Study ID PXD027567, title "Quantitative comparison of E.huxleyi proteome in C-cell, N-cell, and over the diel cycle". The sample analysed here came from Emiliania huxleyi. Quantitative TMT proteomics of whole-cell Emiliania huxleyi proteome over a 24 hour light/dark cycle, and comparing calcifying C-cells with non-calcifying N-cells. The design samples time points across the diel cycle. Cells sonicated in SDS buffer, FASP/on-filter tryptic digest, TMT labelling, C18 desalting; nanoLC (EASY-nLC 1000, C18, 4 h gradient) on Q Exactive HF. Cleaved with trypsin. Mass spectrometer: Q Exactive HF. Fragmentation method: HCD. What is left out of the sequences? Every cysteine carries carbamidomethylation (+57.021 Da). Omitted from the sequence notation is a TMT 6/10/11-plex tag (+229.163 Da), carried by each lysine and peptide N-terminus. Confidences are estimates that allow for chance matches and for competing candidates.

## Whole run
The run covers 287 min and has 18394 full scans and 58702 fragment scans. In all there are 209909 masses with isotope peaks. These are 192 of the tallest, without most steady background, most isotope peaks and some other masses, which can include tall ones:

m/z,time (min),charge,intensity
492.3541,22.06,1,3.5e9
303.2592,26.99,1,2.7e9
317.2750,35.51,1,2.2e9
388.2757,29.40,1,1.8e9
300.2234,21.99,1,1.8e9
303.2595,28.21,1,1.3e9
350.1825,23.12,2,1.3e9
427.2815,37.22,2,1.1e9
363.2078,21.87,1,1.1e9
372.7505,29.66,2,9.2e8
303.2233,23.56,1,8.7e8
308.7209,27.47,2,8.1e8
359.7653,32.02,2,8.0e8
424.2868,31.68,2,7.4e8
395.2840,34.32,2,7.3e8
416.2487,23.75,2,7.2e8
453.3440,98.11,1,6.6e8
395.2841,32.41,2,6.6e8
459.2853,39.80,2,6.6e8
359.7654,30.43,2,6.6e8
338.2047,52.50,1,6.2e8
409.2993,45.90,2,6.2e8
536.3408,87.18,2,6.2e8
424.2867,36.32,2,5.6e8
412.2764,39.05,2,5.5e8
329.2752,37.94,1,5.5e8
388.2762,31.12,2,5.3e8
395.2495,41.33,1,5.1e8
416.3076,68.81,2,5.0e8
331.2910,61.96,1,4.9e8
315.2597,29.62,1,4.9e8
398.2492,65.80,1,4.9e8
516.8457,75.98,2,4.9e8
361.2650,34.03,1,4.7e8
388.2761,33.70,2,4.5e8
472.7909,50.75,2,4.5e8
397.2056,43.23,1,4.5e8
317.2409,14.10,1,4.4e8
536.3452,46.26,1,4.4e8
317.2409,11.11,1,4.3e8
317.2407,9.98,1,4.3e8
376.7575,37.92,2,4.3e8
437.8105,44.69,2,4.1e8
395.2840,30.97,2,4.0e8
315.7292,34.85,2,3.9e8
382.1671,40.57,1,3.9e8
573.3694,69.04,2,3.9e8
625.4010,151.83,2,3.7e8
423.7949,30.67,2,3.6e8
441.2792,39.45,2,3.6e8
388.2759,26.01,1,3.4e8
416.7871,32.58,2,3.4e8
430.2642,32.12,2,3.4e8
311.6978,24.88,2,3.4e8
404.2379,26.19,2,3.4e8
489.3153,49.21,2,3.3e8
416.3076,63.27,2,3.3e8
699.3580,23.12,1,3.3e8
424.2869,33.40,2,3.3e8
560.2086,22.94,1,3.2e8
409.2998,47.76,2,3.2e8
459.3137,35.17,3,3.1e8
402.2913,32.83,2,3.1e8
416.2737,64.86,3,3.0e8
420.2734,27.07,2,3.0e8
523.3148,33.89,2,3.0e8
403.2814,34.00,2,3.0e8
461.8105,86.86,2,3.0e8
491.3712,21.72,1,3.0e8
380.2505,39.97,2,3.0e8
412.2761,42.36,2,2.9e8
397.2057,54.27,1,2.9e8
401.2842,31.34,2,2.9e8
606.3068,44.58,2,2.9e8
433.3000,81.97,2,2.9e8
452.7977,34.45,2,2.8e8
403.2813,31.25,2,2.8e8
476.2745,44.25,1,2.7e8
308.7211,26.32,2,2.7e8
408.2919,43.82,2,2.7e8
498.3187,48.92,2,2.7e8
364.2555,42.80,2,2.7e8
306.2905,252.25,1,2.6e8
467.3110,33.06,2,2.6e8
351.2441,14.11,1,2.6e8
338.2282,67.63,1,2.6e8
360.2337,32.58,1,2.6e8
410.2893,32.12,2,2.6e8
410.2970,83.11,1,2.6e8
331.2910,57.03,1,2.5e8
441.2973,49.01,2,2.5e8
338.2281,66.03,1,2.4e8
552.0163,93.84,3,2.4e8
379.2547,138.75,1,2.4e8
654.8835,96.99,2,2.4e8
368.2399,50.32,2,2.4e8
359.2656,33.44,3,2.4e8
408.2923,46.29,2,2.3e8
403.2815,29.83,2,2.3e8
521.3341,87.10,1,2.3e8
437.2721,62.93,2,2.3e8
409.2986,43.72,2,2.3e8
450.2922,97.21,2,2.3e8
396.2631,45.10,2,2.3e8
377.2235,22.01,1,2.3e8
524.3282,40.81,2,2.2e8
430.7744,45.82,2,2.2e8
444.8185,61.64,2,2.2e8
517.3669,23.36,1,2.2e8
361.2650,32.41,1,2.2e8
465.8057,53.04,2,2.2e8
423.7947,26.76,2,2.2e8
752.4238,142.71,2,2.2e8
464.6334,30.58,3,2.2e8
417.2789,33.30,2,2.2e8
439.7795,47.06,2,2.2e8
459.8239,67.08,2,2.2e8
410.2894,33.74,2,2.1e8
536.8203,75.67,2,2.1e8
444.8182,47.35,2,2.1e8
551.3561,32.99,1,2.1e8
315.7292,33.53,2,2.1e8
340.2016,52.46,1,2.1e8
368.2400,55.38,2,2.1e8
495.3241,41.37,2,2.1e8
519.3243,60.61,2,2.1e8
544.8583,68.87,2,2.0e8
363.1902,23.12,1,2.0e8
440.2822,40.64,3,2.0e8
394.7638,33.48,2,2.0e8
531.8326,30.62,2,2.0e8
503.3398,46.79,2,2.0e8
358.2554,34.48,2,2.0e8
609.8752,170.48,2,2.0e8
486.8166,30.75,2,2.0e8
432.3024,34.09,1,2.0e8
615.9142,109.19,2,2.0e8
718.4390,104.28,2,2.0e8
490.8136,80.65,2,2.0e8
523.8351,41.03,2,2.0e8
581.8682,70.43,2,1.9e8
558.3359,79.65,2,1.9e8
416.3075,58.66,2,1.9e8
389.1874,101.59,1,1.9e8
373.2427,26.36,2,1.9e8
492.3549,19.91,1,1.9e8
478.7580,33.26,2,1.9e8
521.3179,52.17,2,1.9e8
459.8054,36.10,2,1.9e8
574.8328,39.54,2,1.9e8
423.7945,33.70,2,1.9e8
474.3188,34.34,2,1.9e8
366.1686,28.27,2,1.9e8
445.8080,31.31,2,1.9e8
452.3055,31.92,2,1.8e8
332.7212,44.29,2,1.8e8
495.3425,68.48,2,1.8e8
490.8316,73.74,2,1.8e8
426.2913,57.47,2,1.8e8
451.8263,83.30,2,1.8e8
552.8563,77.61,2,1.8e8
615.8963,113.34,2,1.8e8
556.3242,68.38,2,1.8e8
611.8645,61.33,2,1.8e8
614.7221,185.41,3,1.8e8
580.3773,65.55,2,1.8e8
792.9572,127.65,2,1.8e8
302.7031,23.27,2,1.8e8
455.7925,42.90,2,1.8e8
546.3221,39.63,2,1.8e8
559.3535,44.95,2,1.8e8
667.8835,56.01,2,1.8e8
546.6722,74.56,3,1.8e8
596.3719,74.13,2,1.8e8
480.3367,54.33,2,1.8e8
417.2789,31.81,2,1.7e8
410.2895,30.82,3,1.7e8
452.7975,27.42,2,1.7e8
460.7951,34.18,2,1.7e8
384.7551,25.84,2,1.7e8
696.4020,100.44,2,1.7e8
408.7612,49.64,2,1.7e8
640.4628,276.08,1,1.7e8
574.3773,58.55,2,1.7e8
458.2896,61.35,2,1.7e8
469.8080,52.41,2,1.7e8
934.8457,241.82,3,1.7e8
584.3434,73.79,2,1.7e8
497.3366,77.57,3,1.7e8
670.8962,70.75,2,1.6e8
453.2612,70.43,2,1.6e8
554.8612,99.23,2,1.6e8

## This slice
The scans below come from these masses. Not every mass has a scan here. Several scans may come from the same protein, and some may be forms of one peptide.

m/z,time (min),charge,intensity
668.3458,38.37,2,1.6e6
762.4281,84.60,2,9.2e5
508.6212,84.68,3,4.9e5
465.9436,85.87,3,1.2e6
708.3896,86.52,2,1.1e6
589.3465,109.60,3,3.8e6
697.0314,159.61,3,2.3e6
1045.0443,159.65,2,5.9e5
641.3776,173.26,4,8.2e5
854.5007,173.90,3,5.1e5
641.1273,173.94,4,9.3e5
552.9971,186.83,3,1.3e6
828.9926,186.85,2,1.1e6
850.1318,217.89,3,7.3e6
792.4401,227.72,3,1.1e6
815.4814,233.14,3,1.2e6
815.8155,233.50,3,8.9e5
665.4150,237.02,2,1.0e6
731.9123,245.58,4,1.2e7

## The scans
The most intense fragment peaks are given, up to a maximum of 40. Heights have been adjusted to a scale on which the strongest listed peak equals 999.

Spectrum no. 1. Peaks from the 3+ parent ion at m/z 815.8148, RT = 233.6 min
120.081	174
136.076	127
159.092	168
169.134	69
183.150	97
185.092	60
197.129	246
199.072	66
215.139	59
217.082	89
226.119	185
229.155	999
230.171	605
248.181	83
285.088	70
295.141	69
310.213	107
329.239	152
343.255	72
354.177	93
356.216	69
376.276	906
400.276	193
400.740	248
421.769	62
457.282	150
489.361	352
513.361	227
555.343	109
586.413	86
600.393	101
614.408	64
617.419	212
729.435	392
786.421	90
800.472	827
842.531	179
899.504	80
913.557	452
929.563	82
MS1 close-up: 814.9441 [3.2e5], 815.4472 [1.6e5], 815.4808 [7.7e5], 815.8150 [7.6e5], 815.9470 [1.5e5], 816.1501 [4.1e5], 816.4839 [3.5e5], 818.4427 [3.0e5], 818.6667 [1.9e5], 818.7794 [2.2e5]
First choice: VAITDAIITALGM(+15.99)SPQQLK at M+1 (99%)
Protein: Uncharacterized protein (EMIHUDRAFT_239558, R1CKP5)
Peak assignments:
185.092  int(SP)
197.129  int(IT-H2O)
199.072  int(TD-H2O)
215.139  int(IT)
217.082  int(TD)
226.119  int(PQ)
230.171  whole tag
329.239  b1
354.177  int(PQQ)
376.276  y1
400.276  b2
421.769  y5++
489.361  y2
513.361  b3
586.413  a4
600.393  y3-NH3
614.408  b4
617.419  y3
729.435  b5
800.472  b6
842.531  y5
913.557  b7
929.563  y6

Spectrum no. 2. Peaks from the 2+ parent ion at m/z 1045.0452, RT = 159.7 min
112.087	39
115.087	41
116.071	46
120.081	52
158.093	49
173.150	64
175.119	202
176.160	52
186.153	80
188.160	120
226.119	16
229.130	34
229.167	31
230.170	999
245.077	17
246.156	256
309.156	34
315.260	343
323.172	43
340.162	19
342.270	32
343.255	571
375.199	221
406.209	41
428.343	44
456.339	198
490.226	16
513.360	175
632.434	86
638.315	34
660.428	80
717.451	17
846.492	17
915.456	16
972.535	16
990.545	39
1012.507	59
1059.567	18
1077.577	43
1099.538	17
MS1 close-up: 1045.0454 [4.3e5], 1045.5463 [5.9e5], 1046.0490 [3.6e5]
First choice: LLGFGEGSSPPQTVDEAR (99%)
Protein: Uncharacterized protein (EMIHUDRAFT_239558, R1CKP5)
Peak assignments:
112.087  imm(R-NH3)
120.081  imm(F)
158.093  y1-NH3
175.119  y1
226.119  int(PQ)
229.130  y2-NH3
230.170  whole tag
245.077  int(DE)
246.156  y2
315.260  a1
323.172  int(PPQ)
343.255  b1
375.199  y3
428.343  a2
456.339  b2
490.226  y4
513.360  b3
632.434  a4
638.315  int(PPQTVD)
660.428  b4
717.451  b5
846.492  b6
915.456  y8
972.535  b8-H2O
990.545  b8
1012.507  y9
1059.567  b9-H2O
1077.577  b9
1099.538  y10

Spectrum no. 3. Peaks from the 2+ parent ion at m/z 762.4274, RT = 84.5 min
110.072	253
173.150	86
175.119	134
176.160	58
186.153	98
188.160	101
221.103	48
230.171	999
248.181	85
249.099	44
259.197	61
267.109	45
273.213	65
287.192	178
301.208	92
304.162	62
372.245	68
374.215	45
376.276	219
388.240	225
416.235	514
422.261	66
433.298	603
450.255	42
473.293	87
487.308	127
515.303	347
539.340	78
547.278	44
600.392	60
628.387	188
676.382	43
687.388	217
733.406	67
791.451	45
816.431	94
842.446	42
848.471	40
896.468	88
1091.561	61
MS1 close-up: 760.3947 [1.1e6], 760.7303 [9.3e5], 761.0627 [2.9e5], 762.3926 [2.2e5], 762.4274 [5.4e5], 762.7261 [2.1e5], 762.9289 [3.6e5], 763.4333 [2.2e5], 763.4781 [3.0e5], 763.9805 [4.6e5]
First choice: GEVLYGGADGK (99%)
Protein: Uncharacterized protein (EHUX00137_LOCUS43558, A0A7S3TSL3)
Peak assignments:
230.171  whole tag
259.197  a1
287.192  b1
376.276  y1
388.240  a2
416.235  b2
433.298  y2
487.308  a3
515.303  b3
600.392  a4
628.387  b4
676.382  y5
733.406  y6
791.451  b5
848.471  b6
896.468  y7
1091.561  b9

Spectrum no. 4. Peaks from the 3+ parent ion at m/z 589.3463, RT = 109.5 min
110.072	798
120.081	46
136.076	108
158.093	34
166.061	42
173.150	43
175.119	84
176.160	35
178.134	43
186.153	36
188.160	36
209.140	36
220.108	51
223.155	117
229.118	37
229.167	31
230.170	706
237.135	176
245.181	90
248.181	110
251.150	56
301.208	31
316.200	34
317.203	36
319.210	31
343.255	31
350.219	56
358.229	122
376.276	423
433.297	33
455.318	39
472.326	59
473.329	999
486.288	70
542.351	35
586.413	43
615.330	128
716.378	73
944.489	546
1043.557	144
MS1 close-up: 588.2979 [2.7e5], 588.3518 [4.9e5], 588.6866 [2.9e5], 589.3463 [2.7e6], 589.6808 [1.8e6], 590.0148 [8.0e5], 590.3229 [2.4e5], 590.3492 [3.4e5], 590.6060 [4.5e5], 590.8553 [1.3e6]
First choice: QQETLDVHIPK (99%)
Protein: DnaJ, heat shock 40 kDa protein (EMIHUDRAFT_232775, R1EVF9)
Peak assignments:
110.072  imm(H)
209.140  int(VH-CO)
223.155  int(HI-CO)
229.118  int(LD)
230.170  whole tag
237.135  int(VH)
251.150  int(HI)
350.219  int(VHI)
358.229  b1
376.276  y1
455.318  y2-H2O
473.329  y2
486.288  b2
586.413  y3
615.330  b3
716.378  b4
944.489  b6
1043.557  b7

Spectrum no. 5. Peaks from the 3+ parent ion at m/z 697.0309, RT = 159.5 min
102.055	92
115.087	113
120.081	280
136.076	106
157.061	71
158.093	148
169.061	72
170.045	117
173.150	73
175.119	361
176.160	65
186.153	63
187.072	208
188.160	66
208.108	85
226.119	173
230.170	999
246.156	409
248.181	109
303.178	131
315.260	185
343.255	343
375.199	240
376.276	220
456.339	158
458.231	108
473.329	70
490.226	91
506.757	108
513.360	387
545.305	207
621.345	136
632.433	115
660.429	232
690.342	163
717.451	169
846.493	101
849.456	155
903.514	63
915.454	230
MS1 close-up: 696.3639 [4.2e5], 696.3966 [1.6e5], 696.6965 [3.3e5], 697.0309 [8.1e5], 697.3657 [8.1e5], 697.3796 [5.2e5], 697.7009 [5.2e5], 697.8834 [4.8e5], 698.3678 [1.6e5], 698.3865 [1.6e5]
The same neutral mass as scan 2, in a different charge state and at about the same time. The peaks in common include scan 2's b4, b5, b6, y1, y2, y3, y4 and y8.
First choice: LLGFGEGSSPPQTVDEAR (99%)
Protein: Uncharacterized protein (EMIHUDRAFT_239558, R1CKP5)
Peak assignments:
102.055  imm(E)
120.081  imm(F)
158.093  y1-NH3
169.061  int(GE-H2O)
175.119  y1
187.072  int(GE)
226.119  int(PQ)
230.170  whole tag
246.156  y2
315.260  a1
343.255  b1
375.199  y3
456.339  b2
458.231  y8++
490.226  y4
506.757  y9++
513.360  b3
632.433  a4
660.429  b4
690.342  y6
717.451  b5
846.493  b6
903.514  b7
915.454  y8

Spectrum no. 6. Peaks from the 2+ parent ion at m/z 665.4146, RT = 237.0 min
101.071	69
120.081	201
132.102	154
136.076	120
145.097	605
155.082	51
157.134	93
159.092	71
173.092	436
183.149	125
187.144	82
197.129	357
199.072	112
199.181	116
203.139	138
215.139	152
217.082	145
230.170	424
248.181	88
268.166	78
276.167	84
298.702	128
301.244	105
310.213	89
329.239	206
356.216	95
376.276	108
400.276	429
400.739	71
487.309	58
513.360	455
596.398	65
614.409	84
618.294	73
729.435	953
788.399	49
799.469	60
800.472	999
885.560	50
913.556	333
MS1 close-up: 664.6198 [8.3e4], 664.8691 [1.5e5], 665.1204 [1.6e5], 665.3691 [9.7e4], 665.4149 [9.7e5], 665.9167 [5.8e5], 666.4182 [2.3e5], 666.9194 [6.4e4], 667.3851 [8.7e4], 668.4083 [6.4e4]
First choice: VAITDAIITAL (99%)
Protein: Uncharacterized protein (EMIHUDRAFT_239558, R1CKP5)
Peak assignments:
132.102  y1
145.097  int(TA-CO)
155.082  int(TA-H2O)
173.092  int(TA)
187.144  int(IT-CO)
197.129  int(IT-H2O)
199.072  int(TD-H2O)
203.139  y2
215.139  int(IT)
217.082  int(TD)
230.170  whole tag
301.244  a1
329.239  b1
400.276  b2
513.360  b3
596.398  b4-H2O
614.409  b4
729.435  b5
800.472  b6
885.560  a7
913.556  b7

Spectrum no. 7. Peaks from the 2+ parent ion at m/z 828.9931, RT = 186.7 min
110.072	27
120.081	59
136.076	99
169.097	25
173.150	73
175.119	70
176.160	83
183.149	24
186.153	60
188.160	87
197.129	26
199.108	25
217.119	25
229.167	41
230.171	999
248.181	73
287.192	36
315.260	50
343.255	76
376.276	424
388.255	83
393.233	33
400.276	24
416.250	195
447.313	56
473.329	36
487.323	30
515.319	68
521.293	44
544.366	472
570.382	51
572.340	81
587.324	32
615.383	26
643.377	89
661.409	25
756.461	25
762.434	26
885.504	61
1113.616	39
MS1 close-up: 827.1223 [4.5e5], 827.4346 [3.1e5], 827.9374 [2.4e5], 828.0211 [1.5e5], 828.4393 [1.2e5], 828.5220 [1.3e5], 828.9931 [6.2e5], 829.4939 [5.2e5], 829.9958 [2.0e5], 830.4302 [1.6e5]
First choice: WVGALEIDPAK (99%)
Protein: Uncharacterized protein (EMIHUDRAFT_239558, R1CKP5)
Peak assignments:
169.097  int(PA)
230.171  whole tag
376.276  y1
388.255  a1
416.250  b1
447.313  y2
487.323  a2
515.319  b2
544.366  y3
572.340  b3
615.383  a4
643.377  b4
756.461  b5
885.504  b6
1113.616  b8

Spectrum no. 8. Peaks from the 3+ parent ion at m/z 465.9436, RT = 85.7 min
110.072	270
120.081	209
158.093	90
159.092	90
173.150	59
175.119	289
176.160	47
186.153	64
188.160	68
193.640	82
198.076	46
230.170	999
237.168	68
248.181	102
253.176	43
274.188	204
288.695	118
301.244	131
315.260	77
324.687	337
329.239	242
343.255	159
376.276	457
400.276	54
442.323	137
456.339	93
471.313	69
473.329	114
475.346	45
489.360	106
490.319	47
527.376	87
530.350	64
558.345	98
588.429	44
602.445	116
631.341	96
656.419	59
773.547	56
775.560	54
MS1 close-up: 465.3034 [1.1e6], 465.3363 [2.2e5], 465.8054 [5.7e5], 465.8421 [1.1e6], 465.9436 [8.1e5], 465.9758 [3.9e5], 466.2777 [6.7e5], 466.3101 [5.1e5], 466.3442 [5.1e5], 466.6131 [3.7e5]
First choice: RFDAFGPK (99%)
Protein: Uncharacterized protein (EHUX00137_LOCUS43558, A0A7S3TSL3)
Peak assignments:
120.081  imm(F)
193.640  b1++
230.170  whole tag
237.168  y2++
324.687  b3++
376.276  y1
473.329  y2
530.350  y3
631.341  b3-NH3

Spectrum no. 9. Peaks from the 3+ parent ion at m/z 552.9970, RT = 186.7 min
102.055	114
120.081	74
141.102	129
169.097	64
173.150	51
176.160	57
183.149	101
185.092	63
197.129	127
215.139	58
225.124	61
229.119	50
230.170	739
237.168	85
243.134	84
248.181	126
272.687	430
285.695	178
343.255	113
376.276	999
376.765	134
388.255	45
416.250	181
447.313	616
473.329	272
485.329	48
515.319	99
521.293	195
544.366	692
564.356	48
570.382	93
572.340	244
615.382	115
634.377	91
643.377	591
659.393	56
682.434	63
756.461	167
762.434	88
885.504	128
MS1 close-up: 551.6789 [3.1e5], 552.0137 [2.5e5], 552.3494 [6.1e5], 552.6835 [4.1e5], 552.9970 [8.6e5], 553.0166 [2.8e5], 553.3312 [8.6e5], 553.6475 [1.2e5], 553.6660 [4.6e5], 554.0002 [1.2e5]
The same neutral mass as scan 7, at another charge and at about the same time. The peaks in common include that scan's b2, b3, b4, b5, b6, y1, y2 and y3.
First choice: WVGALEIDPAK (99%)
Protein: Uncharacterized protein (EMIHUDRAFT_239558, R1CKP5)
Peak assignments:
102.055  imm(E)
141.102  int(PA-CO)
169.097  int(PA)
215.139  int(LE-CO)
225.124  int(LE-H2O)
229.119  int(ID)
230.170  whole tag
243.134  int(LE)
272.687  y3++
376.276  y1
388.255  a1
416.250  b1
447.313  y2
515.319  b2
544.366  y3
572.340  b3
615.382  a4
643.377  b4
659.393  y4
756.461  b5
885.504  b6

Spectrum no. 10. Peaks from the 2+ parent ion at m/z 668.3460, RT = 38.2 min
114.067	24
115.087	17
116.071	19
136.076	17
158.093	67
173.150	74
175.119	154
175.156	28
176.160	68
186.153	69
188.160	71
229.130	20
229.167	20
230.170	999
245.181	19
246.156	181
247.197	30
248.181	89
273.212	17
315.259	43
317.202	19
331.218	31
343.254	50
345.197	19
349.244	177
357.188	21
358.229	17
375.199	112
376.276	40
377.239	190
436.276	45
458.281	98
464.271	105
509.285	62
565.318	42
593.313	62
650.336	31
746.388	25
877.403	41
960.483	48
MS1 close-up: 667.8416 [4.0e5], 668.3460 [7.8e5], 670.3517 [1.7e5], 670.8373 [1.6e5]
First choice: LDGSGSVDEAR at M+1 (99%)
Protein: Uncharacterized protein (EMIHUDRAFT_450265, R1CUQ2)
Peak assignments:
158.093  y1-NH3
175.119  y1
229.130  y2-NH3
230.170  whole tag
246.156  y2
315.259  a1
343.254  b1
357.188  y3-H2O
375.199  y3
458.281  b2
746.388  b6
877.403  y9
960.483  b8

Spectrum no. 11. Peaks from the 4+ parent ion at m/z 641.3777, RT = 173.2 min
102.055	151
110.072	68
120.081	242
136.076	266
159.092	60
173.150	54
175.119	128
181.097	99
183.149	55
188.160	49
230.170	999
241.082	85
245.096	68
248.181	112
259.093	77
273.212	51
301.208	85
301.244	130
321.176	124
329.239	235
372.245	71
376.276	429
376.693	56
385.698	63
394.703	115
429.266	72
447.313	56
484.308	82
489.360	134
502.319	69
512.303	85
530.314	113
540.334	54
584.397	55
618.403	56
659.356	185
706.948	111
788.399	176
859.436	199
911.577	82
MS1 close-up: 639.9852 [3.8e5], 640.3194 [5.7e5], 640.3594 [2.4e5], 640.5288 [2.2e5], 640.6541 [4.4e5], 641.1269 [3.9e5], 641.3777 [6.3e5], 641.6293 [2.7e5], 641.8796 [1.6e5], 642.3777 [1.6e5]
First choice: AAGTEEALLGSKPM(+15.99)LEIK at M+1 (98%)
Protein: Uncharacterized protein (EMIHUDRAFT_239558, R1CKP5)
Peak assignments:
102.055  imm(E)
230.170  whole tag
273.212  a1
301.208  b1
372.245  b2
376.276  y1
429.266  b3
489.360  y2
502.319  a4
512.303  b4-H2O
530.314  b4
618.403  y3
659.356  b5
788.399  b6
859.436  b7
911.577  y6-CH4SO

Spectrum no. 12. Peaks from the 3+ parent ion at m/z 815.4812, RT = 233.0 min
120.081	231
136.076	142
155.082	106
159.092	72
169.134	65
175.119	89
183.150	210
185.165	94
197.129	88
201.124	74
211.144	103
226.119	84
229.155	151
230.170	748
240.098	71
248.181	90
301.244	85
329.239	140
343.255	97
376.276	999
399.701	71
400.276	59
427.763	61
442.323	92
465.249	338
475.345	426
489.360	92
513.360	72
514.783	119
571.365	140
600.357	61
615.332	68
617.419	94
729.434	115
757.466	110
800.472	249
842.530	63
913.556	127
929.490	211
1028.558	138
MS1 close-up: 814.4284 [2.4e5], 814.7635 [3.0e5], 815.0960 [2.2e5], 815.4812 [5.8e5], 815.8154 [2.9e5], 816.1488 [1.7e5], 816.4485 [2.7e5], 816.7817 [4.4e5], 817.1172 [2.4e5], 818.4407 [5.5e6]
Compared with scan 6, the neutral mass is about 1114.61 Da heavier. Shared peaks include that scan's b1, b2, b3, b5, b6 and b7.
First choice: VAITDAIITALGM(+15.99)SPQQLK (98%)
Protein: Uncharacterized protein (EMIHUDRAFT_239558, R1CKP5)
Peak assignments:
230.170  whole tag
301.244  a1
329.239  b1
376.276  y1
400.276  b2
489.360  y2
513.360  b3
617.419  y3
729.434  b5
800.472  b6
842.530  y5
913.556  b7

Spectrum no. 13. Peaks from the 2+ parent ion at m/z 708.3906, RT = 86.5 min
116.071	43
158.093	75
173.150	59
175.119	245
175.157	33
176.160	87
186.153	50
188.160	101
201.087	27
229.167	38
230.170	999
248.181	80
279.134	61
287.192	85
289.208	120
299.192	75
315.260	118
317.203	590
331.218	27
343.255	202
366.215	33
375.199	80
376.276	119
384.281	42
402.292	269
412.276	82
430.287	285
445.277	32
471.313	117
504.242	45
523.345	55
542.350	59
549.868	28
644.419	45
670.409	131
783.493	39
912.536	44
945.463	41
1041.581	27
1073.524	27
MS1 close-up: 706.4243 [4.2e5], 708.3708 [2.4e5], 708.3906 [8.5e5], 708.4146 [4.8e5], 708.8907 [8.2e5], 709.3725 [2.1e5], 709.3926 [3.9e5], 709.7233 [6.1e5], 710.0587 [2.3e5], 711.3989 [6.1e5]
First choice: LQAQLEEAER (99%)
Protein: Uncharacterized protein (EMIHUDRAFT_450265, R1CUQ2)
Peak assignments:
158.093  y1-NH3
175.119  y1
230.170  whole tag
315.260  a1
343.255  b1
375.199  y3
471.313  b2
504.242  y4
542.350  b3
670.409  b4
783.493  b5
912.536  b6
945.463  y8
1041.581  b7
1073.524  y9

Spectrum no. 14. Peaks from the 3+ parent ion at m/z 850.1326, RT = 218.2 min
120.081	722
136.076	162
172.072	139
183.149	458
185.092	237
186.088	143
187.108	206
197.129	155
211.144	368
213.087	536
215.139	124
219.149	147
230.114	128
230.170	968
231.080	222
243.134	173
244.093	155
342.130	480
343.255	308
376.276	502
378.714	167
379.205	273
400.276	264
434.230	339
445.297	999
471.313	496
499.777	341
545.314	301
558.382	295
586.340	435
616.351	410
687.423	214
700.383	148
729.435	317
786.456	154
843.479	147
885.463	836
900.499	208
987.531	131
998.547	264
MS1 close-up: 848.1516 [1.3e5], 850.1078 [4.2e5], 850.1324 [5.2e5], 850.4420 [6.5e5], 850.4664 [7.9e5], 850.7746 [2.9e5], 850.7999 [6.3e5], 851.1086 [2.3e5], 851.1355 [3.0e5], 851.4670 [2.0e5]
First choice: not identified

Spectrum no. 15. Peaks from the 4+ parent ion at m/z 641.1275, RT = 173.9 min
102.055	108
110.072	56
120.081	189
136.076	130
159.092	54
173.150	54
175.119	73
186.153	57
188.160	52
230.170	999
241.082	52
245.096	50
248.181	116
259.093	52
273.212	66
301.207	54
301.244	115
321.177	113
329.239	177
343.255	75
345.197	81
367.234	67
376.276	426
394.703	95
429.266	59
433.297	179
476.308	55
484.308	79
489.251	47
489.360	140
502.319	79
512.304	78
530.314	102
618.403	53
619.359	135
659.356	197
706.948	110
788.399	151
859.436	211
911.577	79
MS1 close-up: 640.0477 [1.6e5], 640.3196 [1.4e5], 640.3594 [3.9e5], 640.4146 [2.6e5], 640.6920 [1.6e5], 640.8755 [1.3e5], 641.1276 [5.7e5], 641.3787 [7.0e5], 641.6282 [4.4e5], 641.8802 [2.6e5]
First choice: AAGTEEALLGSKPM(+15.99)LEIK (99%)
Protein: Uncharacterized protein (EMIHUDRAFT_239558, R1CKP5)
Peak assignments:
102.055  imm(E)
230.170  whole tag
273.212  a1
301.207  b1
376.276  y1
429.266  b3
489.360  y2
502.319  a4
512.304  b4-H2O
530.314  b4
618.403  y3
659.356  b5
788.399  b6
859.436  b7
911.577  y6-CH4SO

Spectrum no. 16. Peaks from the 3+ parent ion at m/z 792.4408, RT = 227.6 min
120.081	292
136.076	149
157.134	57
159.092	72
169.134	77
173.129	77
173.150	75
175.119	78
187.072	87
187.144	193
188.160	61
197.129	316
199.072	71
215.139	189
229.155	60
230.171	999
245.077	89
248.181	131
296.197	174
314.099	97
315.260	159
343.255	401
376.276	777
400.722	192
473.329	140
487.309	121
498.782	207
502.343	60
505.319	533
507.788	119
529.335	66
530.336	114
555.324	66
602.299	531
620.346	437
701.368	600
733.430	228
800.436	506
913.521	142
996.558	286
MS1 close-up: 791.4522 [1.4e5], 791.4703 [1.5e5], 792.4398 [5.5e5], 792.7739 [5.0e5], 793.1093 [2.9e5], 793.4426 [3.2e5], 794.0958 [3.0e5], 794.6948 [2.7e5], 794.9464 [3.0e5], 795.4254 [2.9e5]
First choice: AGEDVVLTLADESILDEK (90%)
Protein: Uncharacterized protein (EMIHUDRAFT_450265, R1CUQ2)
Peak assignments:
187.072  int(GE)
187.144  int(LT-CO)
197.129  int(LT-H2O)
215.139  int(LT)
230.171  whole tag
245.077  int(ED)
376.276  y1
487.309  y2-H2O
505.319  y2
602.299  b4
620.346  y3
701.368  b5
733.430  y4
800.436  b6
913.521  b7
996.558  b8-H2O

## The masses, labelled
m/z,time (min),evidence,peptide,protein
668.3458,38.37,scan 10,LDGSGSVDEAR at M+1,Uncharacterized protein (R1CUQ2)
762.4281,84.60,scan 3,GEVLYGGADGK,Uncharacterized protein (A0A7S3TSL3)
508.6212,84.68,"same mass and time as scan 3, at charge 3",GEVLYGGADGK,Uncharacterized protein (A0A7S3TSL3)
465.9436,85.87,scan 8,RFDAFGPK,Uncharacterized protein (A0A7S3TSL3)
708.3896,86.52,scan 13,LQAQLEEAER,Uncharacterized protein (R1CUQ2)
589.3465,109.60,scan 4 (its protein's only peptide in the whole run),QQETLDVHIPK,"DnaJ, heat shock 40 kDa protein (R1EVF9) (rests on one peptide)"
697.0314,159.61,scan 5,LLGFGEGSSPPQTVDEAR,Uncharacterized protein (R1CKP5)
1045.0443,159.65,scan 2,LLGFGEGSSPPQTVDEAR,Uncharacterized protein (R1CKP5)
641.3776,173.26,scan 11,AAGTEEALLGSKPM(+15.99)LEIK at M+1,Uncharacterized protein (R1CKP5)
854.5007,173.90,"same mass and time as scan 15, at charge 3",AAGTEEALLGSKPM(+15.99)LEIK,Uncharacterized protein (R1CKP5)
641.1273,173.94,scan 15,AAGTEEALLGSKPM(+15.99)LEIK,Uncharacterized protein (R1CKP5)
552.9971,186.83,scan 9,WVGALEIDPAK,Uncharacterized protein (R1CKP5)
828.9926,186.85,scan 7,WVGALEIDPAK,Uncharacterized protein (R1CKP5)
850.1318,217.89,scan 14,not assigned,-
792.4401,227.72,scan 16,AGEDVVLTLADESILDEK,Uncharacterized protein (R1CUQ2)
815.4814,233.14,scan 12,VAITDAIITALGM(+15.99)SPQQLK,Uncharacterized protein (R1CKP5)
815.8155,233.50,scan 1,VAITDAIITALGM(+15.99)SPQQLK at M+1,Uncharacterized protein (R1CKP5)
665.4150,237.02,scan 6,VAITDAIITAL,Uncharacterized protein (R1CKP5)
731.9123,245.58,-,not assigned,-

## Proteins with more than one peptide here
- Scans 1, 2, 5, 6, 7, 9, 11, 12 and 15: 5 peptides of Uncharacterized protein (EMIHUDRAFT_239558, R1CKP5). These scans cover residues 38-55, 118-136, 148-165 and 202-212 of its 330 residues.
- Scans 3 and 8: 2 peptides of Uncharacterized protein (EHUX00137_LOCUS43558, A0A7S3TSL3). These scans cover residues 572-582 and 873-880 of its 1193 residues.
- Scans 10, 13 and 16: 3 peptides of Uncharacterized protein (EMIHUDRAFT_450265, R1CUQ2). These scans cover residues 368-385, 412-422 and 508-517 of its 710 residues.